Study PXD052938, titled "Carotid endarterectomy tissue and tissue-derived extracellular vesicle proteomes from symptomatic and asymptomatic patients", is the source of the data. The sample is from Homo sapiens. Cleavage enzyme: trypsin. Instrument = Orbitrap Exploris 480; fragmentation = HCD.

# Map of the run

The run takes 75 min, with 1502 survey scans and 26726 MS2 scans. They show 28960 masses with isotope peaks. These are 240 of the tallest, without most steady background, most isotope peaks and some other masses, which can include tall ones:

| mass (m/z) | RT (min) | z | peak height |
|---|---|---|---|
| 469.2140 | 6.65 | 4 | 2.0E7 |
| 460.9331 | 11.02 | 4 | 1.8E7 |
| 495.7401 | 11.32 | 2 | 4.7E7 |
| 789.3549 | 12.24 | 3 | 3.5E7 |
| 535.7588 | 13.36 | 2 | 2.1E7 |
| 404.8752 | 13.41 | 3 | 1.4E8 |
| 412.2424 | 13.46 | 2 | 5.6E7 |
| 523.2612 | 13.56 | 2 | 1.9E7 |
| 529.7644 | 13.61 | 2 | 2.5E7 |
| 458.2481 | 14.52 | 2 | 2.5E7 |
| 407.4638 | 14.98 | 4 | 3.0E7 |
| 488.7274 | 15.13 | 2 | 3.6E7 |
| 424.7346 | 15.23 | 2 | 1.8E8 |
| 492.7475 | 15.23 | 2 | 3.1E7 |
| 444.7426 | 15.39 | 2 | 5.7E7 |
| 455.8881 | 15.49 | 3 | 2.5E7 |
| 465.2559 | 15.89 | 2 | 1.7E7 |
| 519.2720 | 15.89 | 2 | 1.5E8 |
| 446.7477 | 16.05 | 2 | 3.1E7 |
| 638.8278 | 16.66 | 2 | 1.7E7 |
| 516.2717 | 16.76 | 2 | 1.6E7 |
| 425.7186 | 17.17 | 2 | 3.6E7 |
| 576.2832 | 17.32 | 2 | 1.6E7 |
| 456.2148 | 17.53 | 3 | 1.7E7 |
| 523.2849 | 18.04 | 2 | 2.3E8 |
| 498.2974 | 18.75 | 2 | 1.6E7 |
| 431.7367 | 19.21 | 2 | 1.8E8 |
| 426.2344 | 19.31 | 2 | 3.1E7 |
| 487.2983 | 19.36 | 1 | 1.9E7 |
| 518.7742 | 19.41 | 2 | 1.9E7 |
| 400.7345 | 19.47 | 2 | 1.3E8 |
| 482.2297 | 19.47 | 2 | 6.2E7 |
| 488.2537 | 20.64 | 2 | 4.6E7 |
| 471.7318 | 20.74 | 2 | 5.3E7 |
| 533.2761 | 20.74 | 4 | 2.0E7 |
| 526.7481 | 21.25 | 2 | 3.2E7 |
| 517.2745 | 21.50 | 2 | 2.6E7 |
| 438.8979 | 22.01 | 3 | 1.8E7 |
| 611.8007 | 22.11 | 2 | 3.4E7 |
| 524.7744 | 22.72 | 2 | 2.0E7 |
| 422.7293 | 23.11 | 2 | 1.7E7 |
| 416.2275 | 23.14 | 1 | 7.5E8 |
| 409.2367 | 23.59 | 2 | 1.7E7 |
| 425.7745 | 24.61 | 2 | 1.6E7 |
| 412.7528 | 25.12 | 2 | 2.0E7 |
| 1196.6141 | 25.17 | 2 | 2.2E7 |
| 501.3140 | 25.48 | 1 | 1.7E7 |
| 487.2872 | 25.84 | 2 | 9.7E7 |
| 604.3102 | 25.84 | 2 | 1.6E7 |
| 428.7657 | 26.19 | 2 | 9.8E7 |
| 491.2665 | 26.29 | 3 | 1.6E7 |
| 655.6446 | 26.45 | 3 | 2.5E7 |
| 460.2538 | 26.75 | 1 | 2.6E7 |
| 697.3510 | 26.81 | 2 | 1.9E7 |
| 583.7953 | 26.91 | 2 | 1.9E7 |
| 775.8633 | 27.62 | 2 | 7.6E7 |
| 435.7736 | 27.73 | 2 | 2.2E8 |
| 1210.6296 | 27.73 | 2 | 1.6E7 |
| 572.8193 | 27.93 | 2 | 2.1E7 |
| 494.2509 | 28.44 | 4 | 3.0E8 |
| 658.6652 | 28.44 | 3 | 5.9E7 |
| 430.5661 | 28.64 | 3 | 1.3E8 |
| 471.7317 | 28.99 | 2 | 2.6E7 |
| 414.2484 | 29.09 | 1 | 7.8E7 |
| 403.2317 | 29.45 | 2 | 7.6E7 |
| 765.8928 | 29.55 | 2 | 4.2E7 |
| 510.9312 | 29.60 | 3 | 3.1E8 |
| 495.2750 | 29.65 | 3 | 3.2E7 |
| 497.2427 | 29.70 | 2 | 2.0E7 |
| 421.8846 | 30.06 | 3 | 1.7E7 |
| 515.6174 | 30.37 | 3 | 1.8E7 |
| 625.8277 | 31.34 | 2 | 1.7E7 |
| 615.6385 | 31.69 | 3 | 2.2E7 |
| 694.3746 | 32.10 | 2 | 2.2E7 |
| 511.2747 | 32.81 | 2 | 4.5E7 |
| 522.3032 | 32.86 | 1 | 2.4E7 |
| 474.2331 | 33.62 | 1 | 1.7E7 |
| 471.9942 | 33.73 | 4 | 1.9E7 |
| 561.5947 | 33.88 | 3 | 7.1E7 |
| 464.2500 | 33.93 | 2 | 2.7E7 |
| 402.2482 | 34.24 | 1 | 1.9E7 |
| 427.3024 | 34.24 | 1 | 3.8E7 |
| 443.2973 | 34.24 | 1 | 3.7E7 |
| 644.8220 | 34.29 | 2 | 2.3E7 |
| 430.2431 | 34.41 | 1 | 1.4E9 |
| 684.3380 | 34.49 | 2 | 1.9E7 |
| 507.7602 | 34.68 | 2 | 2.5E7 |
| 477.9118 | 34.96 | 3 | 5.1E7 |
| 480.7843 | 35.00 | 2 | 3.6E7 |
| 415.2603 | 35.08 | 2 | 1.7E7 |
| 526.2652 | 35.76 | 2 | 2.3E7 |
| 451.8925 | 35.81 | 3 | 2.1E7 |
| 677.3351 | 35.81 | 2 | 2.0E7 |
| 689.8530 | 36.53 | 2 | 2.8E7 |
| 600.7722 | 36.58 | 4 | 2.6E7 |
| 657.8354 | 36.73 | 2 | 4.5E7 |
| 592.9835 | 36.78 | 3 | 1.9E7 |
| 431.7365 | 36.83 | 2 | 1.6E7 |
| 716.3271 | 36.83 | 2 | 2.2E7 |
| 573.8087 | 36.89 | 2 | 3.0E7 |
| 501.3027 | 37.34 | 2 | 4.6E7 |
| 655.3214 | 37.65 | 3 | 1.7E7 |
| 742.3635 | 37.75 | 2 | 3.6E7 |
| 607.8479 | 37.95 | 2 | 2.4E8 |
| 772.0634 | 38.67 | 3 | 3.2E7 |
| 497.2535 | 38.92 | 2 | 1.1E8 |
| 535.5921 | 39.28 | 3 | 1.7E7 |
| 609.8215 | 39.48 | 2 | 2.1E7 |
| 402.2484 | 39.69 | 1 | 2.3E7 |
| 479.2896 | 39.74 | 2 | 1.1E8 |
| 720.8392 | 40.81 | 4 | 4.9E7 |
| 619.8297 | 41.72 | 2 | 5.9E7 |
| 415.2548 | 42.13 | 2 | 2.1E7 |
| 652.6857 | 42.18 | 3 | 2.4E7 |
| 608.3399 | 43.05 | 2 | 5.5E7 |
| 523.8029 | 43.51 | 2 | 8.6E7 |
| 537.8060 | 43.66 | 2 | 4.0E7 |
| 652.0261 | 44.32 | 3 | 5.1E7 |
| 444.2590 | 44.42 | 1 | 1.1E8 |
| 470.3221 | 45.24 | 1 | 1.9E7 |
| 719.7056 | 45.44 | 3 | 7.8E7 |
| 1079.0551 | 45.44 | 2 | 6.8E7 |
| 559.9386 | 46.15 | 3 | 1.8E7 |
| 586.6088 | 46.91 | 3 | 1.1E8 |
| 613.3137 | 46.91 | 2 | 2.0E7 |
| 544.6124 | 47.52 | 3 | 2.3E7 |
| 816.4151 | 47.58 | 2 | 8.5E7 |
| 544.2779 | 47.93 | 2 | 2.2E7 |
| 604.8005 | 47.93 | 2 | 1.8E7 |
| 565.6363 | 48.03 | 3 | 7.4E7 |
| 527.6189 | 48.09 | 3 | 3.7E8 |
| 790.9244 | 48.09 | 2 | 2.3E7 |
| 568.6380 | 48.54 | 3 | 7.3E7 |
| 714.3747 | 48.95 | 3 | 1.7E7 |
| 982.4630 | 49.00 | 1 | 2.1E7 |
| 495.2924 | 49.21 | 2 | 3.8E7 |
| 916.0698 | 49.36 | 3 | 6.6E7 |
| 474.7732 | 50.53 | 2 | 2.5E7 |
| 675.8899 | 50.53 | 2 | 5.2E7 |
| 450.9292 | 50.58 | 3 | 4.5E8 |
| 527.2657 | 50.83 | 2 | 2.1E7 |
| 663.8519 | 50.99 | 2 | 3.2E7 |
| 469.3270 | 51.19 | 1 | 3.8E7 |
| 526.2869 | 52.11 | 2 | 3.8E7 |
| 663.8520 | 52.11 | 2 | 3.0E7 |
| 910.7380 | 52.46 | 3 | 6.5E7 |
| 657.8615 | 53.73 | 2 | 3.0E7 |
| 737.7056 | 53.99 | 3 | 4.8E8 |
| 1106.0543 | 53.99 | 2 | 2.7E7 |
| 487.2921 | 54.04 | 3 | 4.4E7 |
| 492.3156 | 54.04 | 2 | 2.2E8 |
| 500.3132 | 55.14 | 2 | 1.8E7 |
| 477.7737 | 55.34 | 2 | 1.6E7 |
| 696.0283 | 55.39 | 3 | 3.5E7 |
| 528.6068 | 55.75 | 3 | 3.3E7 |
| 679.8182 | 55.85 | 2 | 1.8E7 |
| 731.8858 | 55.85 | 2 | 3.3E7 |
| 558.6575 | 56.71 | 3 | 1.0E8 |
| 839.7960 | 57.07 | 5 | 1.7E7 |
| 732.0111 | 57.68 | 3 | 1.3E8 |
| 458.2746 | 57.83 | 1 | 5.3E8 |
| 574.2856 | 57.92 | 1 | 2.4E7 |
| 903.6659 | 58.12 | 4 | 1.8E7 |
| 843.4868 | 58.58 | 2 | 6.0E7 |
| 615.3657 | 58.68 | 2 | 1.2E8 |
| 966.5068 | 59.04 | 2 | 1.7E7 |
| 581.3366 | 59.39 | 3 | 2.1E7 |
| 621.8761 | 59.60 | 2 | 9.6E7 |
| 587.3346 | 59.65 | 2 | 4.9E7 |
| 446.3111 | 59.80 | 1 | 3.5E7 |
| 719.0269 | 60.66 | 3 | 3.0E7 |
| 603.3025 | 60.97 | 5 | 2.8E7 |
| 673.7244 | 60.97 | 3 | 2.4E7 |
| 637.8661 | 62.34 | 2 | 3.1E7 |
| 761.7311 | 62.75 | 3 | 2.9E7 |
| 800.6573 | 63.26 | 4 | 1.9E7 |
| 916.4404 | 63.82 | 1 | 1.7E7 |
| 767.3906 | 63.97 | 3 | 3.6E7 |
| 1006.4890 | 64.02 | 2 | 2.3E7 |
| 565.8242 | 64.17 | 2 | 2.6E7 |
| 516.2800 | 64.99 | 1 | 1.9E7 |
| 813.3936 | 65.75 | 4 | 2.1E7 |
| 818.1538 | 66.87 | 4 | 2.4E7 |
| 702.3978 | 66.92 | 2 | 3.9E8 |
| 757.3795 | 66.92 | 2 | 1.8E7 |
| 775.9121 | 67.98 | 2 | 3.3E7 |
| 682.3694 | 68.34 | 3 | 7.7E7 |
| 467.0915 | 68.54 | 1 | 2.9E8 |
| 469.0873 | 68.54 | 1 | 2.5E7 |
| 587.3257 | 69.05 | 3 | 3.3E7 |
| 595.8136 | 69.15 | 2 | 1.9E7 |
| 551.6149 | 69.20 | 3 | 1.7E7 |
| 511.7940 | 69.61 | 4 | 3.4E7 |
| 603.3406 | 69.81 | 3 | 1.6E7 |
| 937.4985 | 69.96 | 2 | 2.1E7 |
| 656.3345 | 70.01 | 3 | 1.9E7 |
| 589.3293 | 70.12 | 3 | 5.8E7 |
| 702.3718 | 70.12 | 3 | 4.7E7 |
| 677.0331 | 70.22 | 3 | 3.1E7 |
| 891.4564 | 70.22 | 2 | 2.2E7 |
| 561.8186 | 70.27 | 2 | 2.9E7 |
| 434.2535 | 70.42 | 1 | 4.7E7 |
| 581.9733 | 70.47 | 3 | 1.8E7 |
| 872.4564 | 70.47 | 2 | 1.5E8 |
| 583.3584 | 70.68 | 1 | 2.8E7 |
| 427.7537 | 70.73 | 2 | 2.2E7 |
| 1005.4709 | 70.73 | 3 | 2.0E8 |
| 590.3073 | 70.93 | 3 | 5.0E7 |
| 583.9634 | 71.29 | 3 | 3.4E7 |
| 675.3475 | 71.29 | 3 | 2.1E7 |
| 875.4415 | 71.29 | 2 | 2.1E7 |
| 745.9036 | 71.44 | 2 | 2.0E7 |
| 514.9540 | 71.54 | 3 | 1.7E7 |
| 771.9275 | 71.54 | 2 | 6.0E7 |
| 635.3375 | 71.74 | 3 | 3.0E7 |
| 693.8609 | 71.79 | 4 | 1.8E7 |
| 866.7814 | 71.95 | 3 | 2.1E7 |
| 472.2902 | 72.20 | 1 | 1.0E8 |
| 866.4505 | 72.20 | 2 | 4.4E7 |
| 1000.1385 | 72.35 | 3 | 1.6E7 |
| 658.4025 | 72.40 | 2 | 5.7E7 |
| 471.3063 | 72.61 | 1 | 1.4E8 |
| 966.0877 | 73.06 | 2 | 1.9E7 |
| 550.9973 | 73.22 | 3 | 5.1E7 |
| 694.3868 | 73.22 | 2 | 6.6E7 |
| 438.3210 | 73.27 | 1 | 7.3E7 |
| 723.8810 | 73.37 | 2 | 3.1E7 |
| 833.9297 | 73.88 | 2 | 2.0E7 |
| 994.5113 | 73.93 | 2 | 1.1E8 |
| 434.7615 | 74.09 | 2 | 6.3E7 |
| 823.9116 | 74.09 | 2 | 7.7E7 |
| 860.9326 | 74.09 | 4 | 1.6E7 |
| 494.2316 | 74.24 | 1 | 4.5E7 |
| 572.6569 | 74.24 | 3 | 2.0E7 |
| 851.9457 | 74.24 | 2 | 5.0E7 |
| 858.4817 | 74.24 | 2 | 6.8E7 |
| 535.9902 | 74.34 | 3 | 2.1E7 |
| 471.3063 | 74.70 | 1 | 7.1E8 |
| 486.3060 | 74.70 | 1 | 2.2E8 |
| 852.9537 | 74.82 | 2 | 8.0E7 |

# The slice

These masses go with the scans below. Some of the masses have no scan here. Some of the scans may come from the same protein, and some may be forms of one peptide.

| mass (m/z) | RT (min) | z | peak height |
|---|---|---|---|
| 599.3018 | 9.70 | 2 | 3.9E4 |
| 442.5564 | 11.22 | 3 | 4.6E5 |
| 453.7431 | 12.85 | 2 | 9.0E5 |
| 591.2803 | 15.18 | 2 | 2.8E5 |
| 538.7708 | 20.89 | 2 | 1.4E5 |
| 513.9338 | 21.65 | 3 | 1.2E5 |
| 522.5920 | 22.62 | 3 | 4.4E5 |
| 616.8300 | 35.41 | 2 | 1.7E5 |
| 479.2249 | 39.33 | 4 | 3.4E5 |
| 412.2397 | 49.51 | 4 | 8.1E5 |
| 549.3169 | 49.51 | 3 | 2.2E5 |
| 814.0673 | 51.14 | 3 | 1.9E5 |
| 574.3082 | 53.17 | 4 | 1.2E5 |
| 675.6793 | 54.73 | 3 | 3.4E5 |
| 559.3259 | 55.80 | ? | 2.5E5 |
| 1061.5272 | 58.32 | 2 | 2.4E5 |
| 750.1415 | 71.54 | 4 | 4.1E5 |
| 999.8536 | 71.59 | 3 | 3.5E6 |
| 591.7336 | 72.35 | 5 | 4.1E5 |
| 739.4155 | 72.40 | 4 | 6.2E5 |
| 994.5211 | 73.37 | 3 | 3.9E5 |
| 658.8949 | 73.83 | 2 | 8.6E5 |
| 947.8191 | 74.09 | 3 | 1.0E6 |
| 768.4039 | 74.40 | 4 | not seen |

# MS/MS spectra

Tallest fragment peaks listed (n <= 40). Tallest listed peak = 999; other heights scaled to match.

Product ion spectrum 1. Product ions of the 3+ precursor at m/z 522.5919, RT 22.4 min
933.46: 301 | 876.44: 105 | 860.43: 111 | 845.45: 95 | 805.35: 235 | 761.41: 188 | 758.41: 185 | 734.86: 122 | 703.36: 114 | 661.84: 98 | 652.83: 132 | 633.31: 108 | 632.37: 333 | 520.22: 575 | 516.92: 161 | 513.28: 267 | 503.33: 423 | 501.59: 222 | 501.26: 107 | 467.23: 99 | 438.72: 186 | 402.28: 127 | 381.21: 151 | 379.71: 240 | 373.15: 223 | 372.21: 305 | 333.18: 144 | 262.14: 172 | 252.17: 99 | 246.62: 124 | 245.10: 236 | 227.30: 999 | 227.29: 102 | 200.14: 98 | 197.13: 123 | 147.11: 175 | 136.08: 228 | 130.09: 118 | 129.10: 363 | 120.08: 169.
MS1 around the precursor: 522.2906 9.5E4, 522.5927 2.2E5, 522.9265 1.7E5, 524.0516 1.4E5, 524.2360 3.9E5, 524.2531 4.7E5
Identified fragments: no ion series assigned
Possible peptides: unassigned

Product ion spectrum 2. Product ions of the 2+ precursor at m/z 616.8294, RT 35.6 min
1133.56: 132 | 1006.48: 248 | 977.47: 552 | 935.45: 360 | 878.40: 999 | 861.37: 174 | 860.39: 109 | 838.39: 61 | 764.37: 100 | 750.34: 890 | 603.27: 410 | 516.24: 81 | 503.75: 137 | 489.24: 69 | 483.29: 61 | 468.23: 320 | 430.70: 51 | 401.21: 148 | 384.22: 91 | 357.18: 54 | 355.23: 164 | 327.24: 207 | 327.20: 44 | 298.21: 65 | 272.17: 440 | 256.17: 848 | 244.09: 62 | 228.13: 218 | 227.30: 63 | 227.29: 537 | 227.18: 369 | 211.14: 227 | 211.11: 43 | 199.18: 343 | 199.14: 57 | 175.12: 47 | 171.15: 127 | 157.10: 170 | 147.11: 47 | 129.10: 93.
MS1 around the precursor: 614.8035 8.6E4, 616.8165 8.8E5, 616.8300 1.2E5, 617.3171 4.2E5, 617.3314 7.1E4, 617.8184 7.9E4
Identified fragments: y1+ (147.11) | y7+ (838.39) | y8+ (935.45) | y8++ (468.23) | y9+ (1006.48) | y9++ (503.75) | b2+ (227.18) | b3+ (298.21) | y1-H2O+ (129.10) | a2+ (199.18)
Possible peptides:
- LLAPTNEAFEK | fair

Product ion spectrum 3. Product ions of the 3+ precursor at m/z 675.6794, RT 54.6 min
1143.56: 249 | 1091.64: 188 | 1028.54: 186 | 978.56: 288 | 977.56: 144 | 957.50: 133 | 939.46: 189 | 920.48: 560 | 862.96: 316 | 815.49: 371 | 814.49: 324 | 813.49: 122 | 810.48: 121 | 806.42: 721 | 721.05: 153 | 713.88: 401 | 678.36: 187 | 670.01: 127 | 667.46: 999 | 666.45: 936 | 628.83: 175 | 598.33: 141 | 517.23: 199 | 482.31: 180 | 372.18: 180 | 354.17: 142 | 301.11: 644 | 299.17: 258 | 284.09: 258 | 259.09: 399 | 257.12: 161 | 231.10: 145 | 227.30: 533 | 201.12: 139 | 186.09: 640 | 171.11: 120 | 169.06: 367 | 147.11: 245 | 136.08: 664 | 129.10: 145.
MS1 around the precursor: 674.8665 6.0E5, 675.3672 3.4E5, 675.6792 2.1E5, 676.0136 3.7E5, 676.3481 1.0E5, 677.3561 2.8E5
Identified fragments: y1+ (147.11) | y9+ (957.50) | y10+ (1028.54) | y11+ (1143.56) | y12++ (628.83) | y13++ (678.36) | y14++ (713.88) | y16++ (806.42) | y17++ (862.96) | y18++ (920.48) | b2+ (186.09) | b3+ (301.11) | y1-H2O+ (129.10) | b2-NH3+ (169.06) | b3-NH3+ (284.09) | precursor-NH3+++ (670.01) | LG internal (171.11) | GQA internal (257.12) | LGQ internal (299.17)
Possible peptides:
- GQDLGQAVLDAGHSVSTLEK | firm

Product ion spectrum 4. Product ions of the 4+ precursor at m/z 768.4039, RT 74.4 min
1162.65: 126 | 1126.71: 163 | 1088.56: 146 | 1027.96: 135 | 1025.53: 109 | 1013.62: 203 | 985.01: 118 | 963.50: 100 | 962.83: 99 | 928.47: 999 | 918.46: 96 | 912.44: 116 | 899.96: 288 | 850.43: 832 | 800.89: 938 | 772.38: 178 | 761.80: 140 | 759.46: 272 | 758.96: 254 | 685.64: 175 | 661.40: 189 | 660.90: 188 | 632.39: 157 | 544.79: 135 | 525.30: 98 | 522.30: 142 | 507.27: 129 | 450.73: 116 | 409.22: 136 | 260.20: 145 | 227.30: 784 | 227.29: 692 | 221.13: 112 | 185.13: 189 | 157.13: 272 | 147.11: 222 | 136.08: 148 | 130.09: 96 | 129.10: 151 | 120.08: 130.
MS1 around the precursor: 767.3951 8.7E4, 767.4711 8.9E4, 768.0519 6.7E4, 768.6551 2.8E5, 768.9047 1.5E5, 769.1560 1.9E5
Identified fragments: y1+ (147.11) | y7+ (912.44) | y8+ (1025.53) | y13++ (772.38) | y14++ (800.89) | y15++ (850.43) | y16++ (899.96) | y17++ (928.47) | y18++ (985.01) | y26+++ (962.83) | b2+ (185.13) | y1-H2O+ (129.10) | y1-NH3+ (130.09) | a2+ (157.13) | PLSNL internal (525.30) | imm(Y) (136.08)
Possible peptides:
- ALPLSNLYETLGVVGSTTTQLYTDRTEK | good

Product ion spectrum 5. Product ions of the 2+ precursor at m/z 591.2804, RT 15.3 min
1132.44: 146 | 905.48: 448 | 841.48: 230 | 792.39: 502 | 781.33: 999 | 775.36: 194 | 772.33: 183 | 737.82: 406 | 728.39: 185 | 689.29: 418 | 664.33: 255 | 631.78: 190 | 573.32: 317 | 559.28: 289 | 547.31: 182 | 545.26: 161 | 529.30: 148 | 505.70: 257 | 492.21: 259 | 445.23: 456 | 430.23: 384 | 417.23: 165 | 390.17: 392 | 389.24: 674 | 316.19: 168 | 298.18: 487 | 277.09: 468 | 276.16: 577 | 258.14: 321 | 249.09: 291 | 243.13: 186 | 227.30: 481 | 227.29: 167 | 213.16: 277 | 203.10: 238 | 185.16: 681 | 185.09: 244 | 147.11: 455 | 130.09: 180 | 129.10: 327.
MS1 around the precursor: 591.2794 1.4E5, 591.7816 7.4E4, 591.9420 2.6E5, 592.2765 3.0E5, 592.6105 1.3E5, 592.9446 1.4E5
Identified fragments: y1+ (147.11) | y5+ (664.33) | y6+ (792.39) | y7+ (905.48) | b2+ (277.09) | b3+ (390.17) | y1-H2O+ (129.10) | y1-NH3+ (130.09) | y6-CH4SO+ (728.39) | y6-NH3+ (775.36) | y7-CH4SO+ (841.48) | a2+ (249.09) | precursor-CH4SO++ (559.28)
Possible peptides:
- M[Oxidation]ELQEM[Oxidation]QLK | tentative
- M[Oxidation]EIQEM[Oxidation]QLK | tentative
Mass alone cannot separate the I and L versions.

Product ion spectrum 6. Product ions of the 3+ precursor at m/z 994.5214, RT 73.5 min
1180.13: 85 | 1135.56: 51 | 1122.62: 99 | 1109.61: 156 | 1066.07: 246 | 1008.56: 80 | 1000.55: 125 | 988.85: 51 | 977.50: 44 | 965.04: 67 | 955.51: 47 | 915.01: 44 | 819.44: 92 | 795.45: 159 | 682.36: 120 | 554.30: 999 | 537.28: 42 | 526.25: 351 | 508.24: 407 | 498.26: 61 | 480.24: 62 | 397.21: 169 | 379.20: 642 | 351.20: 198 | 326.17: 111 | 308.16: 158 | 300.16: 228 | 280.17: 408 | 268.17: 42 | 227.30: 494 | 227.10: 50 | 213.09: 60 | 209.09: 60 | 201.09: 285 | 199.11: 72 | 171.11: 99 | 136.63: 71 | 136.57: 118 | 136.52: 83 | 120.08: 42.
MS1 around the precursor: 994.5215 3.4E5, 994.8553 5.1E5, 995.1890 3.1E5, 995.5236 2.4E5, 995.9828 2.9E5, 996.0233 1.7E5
Identified fragments: y5+ (554.30) | y6+ (682.36) | y7+ (795.45) | y9+ (1008.56) | y10+ (1109.61) | y18++ (965.04) | y19++ (1000.55) | y20++ (1066.07) | y21++ (1122.62) | y22++ (1180.13) | b2+ (227.10) | b3+ (326.17) | b4+ (397.21) | b5+ (526.25) | y2-NH3++ (136.57) | y5-NH3+ (537.28) | b2-H2O+ (209.09) | b3-H2O+ (308.16) | b4-H2O+ (379.20) | b5-H2O+ (508.24) | a2+ (199.11) | a5+ (498.26) | precursor-NH3+++ (988.85) | VA internal (171.11) | AE internal (201.09) | PD internal (213.09) | PVA internal (268.17) | VAE internal (300.16)
Possible peptides:
- EPVAEPDIMATNGVVHVITNVLQPPANR | firm

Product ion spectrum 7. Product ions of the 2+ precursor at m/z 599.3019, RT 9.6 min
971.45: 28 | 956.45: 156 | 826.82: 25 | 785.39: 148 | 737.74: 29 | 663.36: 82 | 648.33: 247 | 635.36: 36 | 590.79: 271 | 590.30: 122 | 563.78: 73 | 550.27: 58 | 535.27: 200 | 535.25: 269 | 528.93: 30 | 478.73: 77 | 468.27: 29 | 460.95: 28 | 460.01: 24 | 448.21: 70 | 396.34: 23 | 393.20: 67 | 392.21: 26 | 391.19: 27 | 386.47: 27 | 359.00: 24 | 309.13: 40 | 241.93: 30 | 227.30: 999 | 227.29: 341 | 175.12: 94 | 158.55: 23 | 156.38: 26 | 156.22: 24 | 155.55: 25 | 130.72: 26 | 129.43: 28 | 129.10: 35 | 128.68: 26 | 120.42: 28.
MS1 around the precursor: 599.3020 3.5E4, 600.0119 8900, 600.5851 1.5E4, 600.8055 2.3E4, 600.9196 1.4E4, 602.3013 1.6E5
Identified fragments: y1+ (175.12) | y3+ (391.19) | y4+ (448.21) | y5+ (535.25) | y6+ (648.33) | y7+ (785.39) | y7++ (393.20) | y9+ (956.45) | y9++ (478.73) | y10++ (535.27) | y11++ (563.78) | b6+ (550.27) | b7+ (663.36) | a7+ (635.36) | precursor-H2O++ (590.30) | precursor-NH3++ (590.79) | GNH internal (309.13)
Possible peptides:
- AGLGNHLSGSER | firm

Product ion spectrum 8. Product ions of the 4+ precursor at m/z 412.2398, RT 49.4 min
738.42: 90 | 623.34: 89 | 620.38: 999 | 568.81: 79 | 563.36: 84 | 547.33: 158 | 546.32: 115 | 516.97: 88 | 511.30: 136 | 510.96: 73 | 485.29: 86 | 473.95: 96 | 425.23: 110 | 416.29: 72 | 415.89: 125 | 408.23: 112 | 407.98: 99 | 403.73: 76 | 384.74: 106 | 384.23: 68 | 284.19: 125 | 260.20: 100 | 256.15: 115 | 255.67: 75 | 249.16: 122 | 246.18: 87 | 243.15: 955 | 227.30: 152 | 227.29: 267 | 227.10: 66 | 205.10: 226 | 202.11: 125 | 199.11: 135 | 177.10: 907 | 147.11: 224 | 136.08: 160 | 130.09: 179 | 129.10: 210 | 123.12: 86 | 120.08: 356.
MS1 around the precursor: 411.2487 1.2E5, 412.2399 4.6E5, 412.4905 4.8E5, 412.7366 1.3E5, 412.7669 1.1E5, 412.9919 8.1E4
Identified fragments: y1+ (147.11) | y2+ (260.20) | y4++ (255.67) | y6+ (738.42) | y12+++ (473.95) | y13+++ (516.97) | b2+ (227.10) | b10++ (568.81) | b11+++ (425.23) | y1-H2O+ (129.10) | y1-NH3+ (130.09) | a2+ (199.11) | precursor-NH3++++ (407.98) | precursor-NH3++++ isotope (408.23)
Possible peptides:
- PEALRDLLNNHILK | firm

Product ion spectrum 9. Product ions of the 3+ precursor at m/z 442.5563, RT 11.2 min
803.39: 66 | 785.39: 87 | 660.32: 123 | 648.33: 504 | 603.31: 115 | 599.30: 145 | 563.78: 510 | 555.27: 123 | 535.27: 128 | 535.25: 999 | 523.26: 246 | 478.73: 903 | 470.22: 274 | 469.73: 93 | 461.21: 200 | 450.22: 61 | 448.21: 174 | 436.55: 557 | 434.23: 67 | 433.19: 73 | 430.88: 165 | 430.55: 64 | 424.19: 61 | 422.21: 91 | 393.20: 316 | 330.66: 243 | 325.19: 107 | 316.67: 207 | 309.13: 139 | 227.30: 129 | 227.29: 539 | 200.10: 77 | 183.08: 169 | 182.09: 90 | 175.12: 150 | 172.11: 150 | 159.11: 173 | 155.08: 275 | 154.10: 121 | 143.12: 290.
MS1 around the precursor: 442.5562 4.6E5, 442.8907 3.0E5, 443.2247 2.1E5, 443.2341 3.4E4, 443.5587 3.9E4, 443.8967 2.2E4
Against scan 7, this peptide measures about 128.06 Da heavier. Shared peaks include scan 7's y4+, y5+, y6+, y7+, y7++, y9++, y10++ and y11++.
Identified fragments: y1+ (175.12) | y4+ (448.21) | y5+ (535.25) | y6+ (648.33) | y7+ (785.39) | y7++ (393.20) | y8++ (450.22) | y9++ (478.73) | y10++ (535.27) | y11++ (563.78) | y12++ (599.30) | b2+ (200.10) | y9-H2O++ (469.73) | y9-NH3++ (470.22) | y11-NH3++ (555.27) | b2-H2O+ (182.09) | b2-NH3+ (183.08) | b6-H2O+ (523.26) | b7-H2O+ (660.32) | b7-H2O++ (330.66) | a2+ (172.11) | precursor-H2O+++ (436.55) | GNH internal (309.13) | LGNH internal (422.21)
Possible peptides:
- QAGLGNHLSGSER | firm

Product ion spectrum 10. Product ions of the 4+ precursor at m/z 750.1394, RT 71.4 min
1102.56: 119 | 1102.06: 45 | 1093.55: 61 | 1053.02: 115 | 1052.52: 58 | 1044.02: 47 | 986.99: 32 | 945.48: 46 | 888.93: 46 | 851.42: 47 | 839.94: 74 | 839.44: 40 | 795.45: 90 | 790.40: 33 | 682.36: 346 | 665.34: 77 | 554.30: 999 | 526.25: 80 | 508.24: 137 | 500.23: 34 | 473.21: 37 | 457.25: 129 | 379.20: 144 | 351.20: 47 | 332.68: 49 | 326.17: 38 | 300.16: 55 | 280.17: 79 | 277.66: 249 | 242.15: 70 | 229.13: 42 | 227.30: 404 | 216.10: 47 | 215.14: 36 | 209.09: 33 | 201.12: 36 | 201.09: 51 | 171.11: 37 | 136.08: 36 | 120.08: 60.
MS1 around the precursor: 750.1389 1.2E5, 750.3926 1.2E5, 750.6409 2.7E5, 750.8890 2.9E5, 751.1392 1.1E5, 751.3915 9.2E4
Against scan 6, the neutral mass is about 15.99 Da heavier. The peaks in common include scan 6's b3+, b5+, y5+, y6+ and y7+.
Identified fragments: y4+ (457.25) | y4++ (229.13) | y5+ (554.30) | y5++ (277.66) | y6+ (682.36) | y7+ (795.45) | b3+ (326.17) | b5+ (526.25) | b8+ (851.42) | b20++ (1052.52) | b21++ (1102.06) | y6-NH3+ (665.34) | b2-H2O+ (209.09) | b4-H2O+ (379.20) | b5-H2O+ (508.24) | b19-NH3++ (986.99) | b20-NH3++ (1044.02) | b21-NH3++ (1093.55) | VA internal (171.11) | AE internal (201.09) | IT internal (215.14) | TN internal (216.10) | LQ internal (242.15) | VAE internal (300.16) | PDIM[Oxidation] internal (473.21) | b20++ isotope (1053.02)
Possible peptides:
- EPVAEPDIM[Oxidation]ATNGVVHVITNVLQPPANR | good

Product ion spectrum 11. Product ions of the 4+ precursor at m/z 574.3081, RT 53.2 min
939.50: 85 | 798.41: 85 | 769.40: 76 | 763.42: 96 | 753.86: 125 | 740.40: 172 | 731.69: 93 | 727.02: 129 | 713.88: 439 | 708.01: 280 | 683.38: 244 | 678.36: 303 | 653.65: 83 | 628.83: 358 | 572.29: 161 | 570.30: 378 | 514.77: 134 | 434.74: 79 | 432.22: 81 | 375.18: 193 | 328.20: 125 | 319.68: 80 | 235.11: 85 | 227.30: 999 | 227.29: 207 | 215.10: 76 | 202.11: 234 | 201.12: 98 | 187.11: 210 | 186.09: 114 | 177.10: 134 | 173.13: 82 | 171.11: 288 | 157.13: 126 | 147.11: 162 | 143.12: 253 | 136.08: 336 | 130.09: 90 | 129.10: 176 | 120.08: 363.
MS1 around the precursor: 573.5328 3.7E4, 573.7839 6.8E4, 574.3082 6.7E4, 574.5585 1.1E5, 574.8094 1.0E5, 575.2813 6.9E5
Relative to scan 3, the neutral mass is about 269.19 Da heavier. Shared peaks include that scan's y1+, y12++, y13++ and y14++. Moved by the same mass: that scan's b3+ to 570.30 (b5+ here).
Identified fragments: y1+ (147.11) | y7+ (763.42) | y10++ (514.77) | y11++ (572.29) | y12++ (628.83) | y13++ (678.36) | y14++ (713.88) | b5+ (570.30) | b6+ (683.38) | b7+ (740.40) | b8++ (434.74) | b9+ (939.50) | y1-H2O+ (129.10) | y1-NH3+ (130.09) | y15-NH3++ (769.40)
Possible peptides:
- LRGQDLGQAVLDAGHSVSTLEK | good

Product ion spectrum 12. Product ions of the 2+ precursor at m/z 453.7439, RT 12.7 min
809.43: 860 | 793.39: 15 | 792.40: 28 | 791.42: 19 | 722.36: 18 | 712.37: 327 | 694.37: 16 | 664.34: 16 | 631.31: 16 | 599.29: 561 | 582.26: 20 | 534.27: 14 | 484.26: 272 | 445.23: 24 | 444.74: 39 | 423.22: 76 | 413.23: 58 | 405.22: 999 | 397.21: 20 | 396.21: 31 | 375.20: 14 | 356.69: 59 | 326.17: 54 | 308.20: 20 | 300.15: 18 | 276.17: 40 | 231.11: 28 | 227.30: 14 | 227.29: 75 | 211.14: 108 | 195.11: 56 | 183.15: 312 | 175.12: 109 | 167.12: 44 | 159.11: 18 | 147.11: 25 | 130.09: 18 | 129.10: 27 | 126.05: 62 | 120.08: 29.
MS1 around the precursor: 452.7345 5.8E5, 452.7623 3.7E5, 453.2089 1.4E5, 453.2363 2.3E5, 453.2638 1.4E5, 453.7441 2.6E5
Identified fragments: y1+ (175.12) | y2+ (276.17) | y3+ (413.23) | y4+ (484.26) | y5+ (599.29) | y5++ (300.15) | y6+ (712.37) | y6++ (356.69) | y7+ (809.43) | y7++ (405.22) | b2+ (195.11) | b3+ (308.20) | b4+ (423.22) | b6+ (631.31) | y5-NH3+ (582.26) | y6-H2O+ (694.37) | y7-H2O+ (791.42) | y7-NH3+ (792.40) | y7-H2O++ (396.21) | a2+ (167.12) | precursor-H2O++ (444.74) | precursor-NH3++ (445.23) | PI-CO internal (183.15) | PI internal (211.14) | PID internal (326.17) | PIDA internal (397.21) | PIDAH internal (534.27)
Possible peptides:
- PPIDAHTR | firm

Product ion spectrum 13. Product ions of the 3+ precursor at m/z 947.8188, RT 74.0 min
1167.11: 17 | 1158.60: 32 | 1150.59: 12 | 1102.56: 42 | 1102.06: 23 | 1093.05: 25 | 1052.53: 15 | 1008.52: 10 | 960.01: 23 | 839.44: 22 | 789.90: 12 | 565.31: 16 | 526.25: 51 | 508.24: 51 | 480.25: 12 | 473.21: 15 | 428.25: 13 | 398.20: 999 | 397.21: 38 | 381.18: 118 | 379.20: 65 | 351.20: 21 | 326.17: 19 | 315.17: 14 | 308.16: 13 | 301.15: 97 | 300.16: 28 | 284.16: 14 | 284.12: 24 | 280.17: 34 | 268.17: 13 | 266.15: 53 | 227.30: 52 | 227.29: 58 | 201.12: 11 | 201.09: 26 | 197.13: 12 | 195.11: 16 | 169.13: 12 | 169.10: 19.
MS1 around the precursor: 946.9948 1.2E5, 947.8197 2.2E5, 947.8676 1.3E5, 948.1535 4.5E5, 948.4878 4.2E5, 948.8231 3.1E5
Compared with scan 10, this peptide measures about 156.09 Da lighter. The peaks in common include scan 10's b3+, b5+, b20++ and b21++. Moved by the same mass: that scan's y4+ to 301.15 (y3+ here), y5+ to 398.20 (y4+ here).
Identified fragments: y3+ (301.15) | y4+ (398.20) | y24+++ (839.44) | b3+ (326.17) | b4+ (397.21) | b5+ (526.25) | b20++ (1052.53) | b21++ (1102.06) | b22++ (1158.60) | y3-NH3+ (284.12) | y4-NH3+ (381.18) | b3-H2O+ (308.16) | b4-H2O+ (379.20) | b5-H2O+ (508.24) | b21-H2O++ (1093.05) | PA internal (169.10) | PV-CO internal (169.13) | PP internal (195.11) | PV internal (197.13) | AE internal (201.09) | PPA internal (266.15) | PVA internal (268.17) | VAE internal (300.16) | TNV internal (315.17) | VITN internal (428.25) | PDIM[Oxidation] internal (473.21) | b21++ isotope (1102.56)
Possible peptides:
- EPVAEPDIM[Oxidation]ATNGVVHVITNVLQPPAN | fair
- EPVAEP[Oxidation]DIMATNGVVHVITNVLQPPAN | speculative
These differ only in where the modification sits.

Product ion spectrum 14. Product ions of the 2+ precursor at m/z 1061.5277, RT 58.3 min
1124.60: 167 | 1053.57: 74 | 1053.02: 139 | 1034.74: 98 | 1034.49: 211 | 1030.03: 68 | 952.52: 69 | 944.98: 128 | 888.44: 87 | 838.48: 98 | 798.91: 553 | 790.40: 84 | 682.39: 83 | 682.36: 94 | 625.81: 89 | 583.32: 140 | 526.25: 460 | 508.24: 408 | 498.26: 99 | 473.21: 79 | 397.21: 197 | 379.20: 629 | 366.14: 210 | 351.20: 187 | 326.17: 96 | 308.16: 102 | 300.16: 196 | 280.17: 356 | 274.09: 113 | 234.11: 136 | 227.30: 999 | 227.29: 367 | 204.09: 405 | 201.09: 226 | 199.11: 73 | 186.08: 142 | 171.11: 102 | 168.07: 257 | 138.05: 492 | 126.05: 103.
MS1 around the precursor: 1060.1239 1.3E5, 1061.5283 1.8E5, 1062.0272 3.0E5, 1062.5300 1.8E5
Compared with scan 6, this peptide measures about 859.50 Da lighter. Recurring here: that scan's b3+, b4+ and b5+.
Identified fragments: y2+ (234.11) | y5+ (583.32) | y6+ (682.39) | y8+ (838.48) | y9+ (952.52) | y10+ (1053.57) | y11+ (1124.60) | y15++ (798.91) | b3+ (326.17) | b4+ (397.21) | b5+ (526.25) | b17++ (888.44) | b18++ (944.98) | y15-NH3++ (790.40) | b3-H2O+ (308.16) | b4-H2O+ (379.20) | b5-H2O+ (508.24) | a2+ (199.11) | a5+ (498.26) | precursor-NH3++ (1053.02) | VA internal (171.11) | AE internal (201.09) | VAE internal (300.16) | PDIM[Oxidation] internal (473.21)
Possible peptides:
- EPVAEPDIM[Oxidation]ATNGVVHVITN | good

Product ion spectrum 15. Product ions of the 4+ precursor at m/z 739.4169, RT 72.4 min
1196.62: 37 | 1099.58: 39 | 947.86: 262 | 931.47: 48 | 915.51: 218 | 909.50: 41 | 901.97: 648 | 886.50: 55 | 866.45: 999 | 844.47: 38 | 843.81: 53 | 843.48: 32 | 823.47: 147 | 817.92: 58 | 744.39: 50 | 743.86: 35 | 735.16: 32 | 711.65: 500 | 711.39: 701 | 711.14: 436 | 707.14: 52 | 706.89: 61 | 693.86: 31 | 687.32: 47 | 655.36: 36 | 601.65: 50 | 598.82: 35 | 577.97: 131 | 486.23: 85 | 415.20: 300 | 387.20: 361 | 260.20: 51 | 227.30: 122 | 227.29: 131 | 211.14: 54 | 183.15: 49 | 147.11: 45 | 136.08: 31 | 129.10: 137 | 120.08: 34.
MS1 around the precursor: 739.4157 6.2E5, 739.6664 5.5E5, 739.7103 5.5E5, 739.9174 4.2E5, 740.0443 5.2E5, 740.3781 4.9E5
Identified fragments: y1+ (147.11) | y2+ (260.20) | y14++ (823.47) | y16++ (909.50) | y22+++ (843.48) | y23+++ (886.50) | y24+++ (915.51) | y25+++ (947.86) | y25++++ (711.14) | b2+ (211.14) | b12++ (655.36) | y1-H2O+ (129.10) | a2+ (183.15) | precursor-NH3++++ (735.16) | y25++++ isotope (711.39) | y25++++ 2nd isotope (711.65) | y22+++ isotope (843.81)
Possible peptides:
- IPSETLNRILGDPEALRDLLNNHILK | good

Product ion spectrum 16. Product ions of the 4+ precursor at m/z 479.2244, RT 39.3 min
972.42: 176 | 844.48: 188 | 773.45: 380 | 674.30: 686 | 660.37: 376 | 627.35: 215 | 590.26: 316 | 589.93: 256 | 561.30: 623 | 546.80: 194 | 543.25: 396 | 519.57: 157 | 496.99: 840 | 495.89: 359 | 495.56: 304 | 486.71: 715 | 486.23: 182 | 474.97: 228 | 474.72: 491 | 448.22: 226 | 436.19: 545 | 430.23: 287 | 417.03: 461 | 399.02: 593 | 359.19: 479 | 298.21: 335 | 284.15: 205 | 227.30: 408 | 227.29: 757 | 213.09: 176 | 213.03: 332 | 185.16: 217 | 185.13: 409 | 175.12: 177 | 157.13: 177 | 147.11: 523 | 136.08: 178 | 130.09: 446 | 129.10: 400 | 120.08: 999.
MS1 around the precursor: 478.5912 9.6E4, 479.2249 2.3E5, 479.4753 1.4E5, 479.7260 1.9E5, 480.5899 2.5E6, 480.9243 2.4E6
Identified fragments: y1+ (147.11) | y3+ (359.19) | y4+ (430.23) | y5++ (284.15) | b7++ (436.19) | b8+ (972.42) | b8++ (486.71) | b9++ (543.25) | b11++ (674.30) | b12+++ (495.56) | b15+++ (589.93) | y1-H2O+ (129.10) | y1-NH3+ (130.09) | precursor-H2O++++ (474.72) | precursor-NH3++++ (474.97) | PD internal (213.09) | imm(F) (120.08) | b12+++ isotope (495.89) | b15+++ isotope (590.26)
Possible peptides:
- HERDAFDTLFDHAPDK | good
Further peaks fit a co-eluting peptide: IALVITDGR [z=2] - y1+ (175.12) | b2+ (185.13) | b3+ (298.21) | y4+ (448.22) | y5+ (561.30) | y6+ (660.37) | y7+ (773.45) | y8+ (844.48)

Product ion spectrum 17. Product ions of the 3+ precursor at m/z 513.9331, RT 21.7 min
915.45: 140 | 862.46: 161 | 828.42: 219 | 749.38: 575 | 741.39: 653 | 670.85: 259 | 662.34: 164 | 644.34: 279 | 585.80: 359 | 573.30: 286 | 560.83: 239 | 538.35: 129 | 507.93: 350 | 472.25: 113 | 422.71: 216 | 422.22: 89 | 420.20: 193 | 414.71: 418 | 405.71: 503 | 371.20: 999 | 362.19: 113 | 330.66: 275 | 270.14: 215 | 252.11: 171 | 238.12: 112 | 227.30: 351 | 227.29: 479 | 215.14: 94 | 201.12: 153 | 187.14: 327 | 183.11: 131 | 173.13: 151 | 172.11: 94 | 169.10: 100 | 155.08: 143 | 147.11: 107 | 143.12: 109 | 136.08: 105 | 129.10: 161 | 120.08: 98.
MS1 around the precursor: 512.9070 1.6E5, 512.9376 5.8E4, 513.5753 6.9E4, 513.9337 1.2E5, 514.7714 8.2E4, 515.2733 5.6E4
Relative to scan 9, the neutral mass is about 214.13 Da heavier. Moved by the same mass, divided by the ion's charge: scan 9's y4+ to 662.34 (y6+ here), y5+ to 749.38 (y7+ here), y6+ to 862.46 (y8+ here), y9++ to 585.80 (y11++ here), y11++ to 670.85 (y13++ here).
Identified fragments: y6+ (662.34) | y7+ (749.38) | y8+ (862.46) | y11++ (585.80) | y13++ (670.85) | y2-H2O+ (215.14) | y6-H2O+ (644.34) | b7-H2O++ (330.66) | a2+ (172.11) | precursor-H2O+++ (507.93) | LGNH internal (422.22)
Possible peptides:
- QAGLGNHLSGSERLT | good

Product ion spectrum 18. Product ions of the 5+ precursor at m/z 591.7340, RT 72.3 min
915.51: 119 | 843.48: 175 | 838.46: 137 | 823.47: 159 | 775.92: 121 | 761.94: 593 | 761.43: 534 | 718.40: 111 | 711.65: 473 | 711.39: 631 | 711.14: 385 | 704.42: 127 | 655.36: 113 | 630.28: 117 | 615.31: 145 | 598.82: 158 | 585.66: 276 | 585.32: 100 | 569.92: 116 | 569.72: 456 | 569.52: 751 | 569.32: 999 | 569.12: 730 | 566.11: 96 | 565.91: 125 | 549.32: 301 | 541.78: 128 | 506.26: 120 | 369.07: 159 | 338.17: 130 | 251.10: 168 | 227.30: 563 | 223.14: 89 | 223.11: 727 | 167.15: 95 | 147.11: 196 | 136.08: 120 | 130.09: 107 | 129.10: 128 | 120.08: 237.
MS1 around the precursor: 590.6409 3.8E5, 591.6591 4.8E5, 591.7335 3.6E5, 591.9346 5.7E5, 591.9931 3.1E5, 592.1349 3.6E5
The same neutral mass as scan 15, in a different charge state and at about the same time. Recurring here: that scan's b12++, y1+, y14++, y22+++ and y24+++.
Identified fragments: y1+ (147.11) | y14++ (823.47) | y14+++ (549.32) | y22+++ (843.48) | y24+++ (915.51) | y25^5 (569.12) | b12++ (655.36) | y1-H2O+ (129.10) | y1-NH3+ (130.09) | y25^5 isotope (569.32) | y25^5 2nd isotope (569.52) | y25^5 3rd isotope (569.72)
Possible peptides:
- IPSETLNRILGDPEALRDLLNNHILK | tentative

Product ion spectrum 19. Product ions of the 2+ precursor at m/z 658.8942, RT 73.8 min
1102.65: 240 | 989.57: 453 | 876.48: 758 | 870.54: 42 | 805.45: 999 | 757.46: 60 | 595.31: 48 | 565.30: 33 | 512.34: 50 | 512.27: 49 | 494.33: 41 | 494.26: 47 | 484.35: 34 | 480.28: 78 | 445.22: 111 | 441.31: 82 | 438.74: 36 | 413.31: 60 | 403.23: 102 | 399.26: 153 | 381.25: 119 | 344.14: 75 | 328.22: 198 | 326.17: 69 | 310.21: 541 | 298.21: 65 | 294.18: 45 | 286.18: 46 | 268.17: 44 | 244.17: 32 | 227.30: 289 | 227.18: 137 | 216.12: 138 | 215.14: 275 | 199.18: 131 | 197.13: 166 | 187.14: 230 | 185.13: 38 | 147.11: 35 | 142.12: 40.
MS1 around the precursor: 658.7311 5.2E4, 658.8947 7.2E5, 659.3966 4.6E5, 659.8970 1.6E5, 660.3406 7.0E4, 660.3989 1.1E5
Identified fragments: y1+ (147.11) | y2+ (294.18) | y4+ (480.28) | y5+ (595.31) | y7+ (805.45) | y7++ (403.23) | y8+ (876.48) | y8++ (438.74) | y9+ (989.57) | y10+ (1102.65) | b2+ (215.14) | b3+ (328.22) | b4+ (441.31) | b5+ (512.34) | b2-H2O+ (197.13) | b3-H2O+ (310.21) | b5-H2O+ (494.33) | a2+ (187.14) | a4+ (413.31) | a5+ (484.35) | LA internal (185.13) | LL-CO internal (199.18) | LL internal (227.18) | LLA internal (298.21) | PLN[Deamidated] internal (326.17) | TLLA internal (399.26) | PLN[Deamidated]SV internal (512.27)
Possible peptides:
- LTLLAPLN[Deamidated]SVFK | good

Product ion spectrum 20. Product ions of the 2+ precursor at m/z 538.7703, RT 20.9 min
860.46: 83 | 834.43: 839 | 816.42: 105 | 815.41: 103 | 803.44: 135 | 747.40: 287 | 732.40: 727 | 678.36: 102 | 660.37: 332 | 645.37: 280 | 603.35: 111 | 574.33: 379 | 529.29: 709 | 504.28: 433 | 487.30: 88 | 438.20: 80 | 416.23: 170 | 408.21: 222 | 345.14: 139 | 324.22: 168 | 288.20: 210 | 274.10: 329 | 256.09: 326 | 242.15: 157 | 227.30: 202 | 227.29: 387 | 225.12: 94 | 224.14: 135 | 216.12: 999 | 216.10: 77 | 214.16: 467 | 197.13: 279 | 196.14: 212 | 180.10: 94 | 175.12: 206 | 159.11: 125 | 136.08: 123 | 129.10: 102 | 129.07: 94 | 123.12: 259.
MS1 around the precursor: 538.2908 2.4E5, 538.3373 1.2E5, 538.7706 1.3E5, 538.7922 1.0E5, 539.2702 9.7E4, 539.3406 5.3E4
Identified fragments: y1+ (175.12) | y4+ (487.30) | y5+ (574.33) | y6+ (645.37) | y7+ (732.40) | y8+ (803.44) | y9+ (860.46) | b3+ (274.10) | b4+ (345.14) | b3-H2O+ (256.09) | SGA internal (216.10)
Possible peptides:
- [Acetyl]-SSGASASALQR | firm
Further peaks fit a co-eluting peptide: QLSSGVSEIR [z=2] - b2+ (242.15) | y2+ (288.20) | y4+ (504.28) | y5+ (603.35) | y6+ (660.37) | y7+ (747.40) | y8+ (834.43)

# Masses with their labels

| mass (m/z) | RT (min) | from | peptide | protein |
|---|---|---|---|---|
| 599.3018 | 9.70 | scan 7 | AGLGNHLSGSER | TGFBI |
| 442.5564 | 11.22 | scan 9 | QAGLGNHLSGSER | TGFBI |
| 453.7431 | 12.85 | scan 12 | PPIDAHTR | TGFBI |
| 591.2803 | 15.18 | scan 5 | M[Oxidation]ELQEM[Oxidation]QLK (I or L uncertain) | TPM2 (or a close relative) |
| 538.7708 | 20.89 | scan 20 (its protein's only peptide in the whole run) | [Acetyl]-SSGASASALQR | GNG10 (rests on one peptide) |
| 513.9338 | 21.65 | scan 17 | QAGLGNHLSGSERLT | TGFBI |
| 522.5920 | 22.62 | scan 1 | unlabelled | - |
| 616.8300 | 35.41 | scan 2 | LLAPTNEAFEK (uncertain) | TGFBI, if the peptide is right |
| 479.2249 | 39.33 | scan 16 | HERDAFDTLFDHAPDK | PARVA |
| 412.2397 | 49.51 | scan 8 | PEALRDLLNNHILK | TGFBI |
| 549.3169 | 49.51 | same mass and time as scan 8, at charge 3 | PEALRDLLNNHILK | TGFBI |
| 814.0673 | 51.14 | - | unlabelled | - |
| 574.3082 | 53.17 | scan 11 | LRGQDLGQAVLDAGHSVSTLEK | LAMA5 |
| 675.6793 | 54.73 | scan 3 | GQDLGQAVLDAGHSVSTLEK | LAMA5 |
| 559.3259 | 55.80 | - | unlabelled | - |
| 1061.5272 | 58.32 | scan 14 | EPVAEPDIM[Oxidation]ATNGVVHVITN | TGFBI |
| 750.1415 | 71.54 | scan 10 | EPVAEPDIM[Oxidation]ATNGVVHVITNVLQPPANR | TGFBI |
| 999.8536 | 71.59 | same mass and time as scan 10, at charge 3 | EPVAEPDIM[Oxidation]ATNGVVHVITNVLQPPANR | TGFBI |
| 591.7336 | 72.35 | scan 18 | IPSETLNRILGDPEALRDLLNNHILK (uncertain) | TGFBI, if the peptide is right |
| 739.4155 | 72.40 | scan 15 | IPSETLNRILGDPEALRDLLNNHILK | TGFBI |
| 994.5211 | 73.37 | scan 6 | EPVAEPDIMATNGVVHVITNVLQPPANR | TGFBI |
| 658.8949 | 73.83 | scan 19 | LTLLAPLN[Deamidated]SVFK | TGFBI |
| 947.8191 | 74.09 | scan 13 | EPVAEPDIM[Oxidation]ATNGVVHVITNVLQPPAN (site uncertain) | TGFBI |
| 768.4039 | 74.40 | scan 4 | ALPLSNLYETLGVVGSTTTQLYTDRTEK | TGFBI |

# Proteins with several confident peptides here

- Scans 3 and 11: 2 peptides of Laminin subunit alpha-5 (LAMA5, O15230). These scans cover residues 2667-2688 of its 3695 residues.
- Scans 4, 6, 7, 8, 9, 10, 12, 13, 14, 15, 17 and 19: 11 peptides of Transforming growth factor-beta-induced protein ig-h3 (TGFBI, Q15582). These scans cover residues 100-127, 288-313, 397-421, 425-432 and 611-638 of its 683 residues. Scans 2 and 18 may belong here too.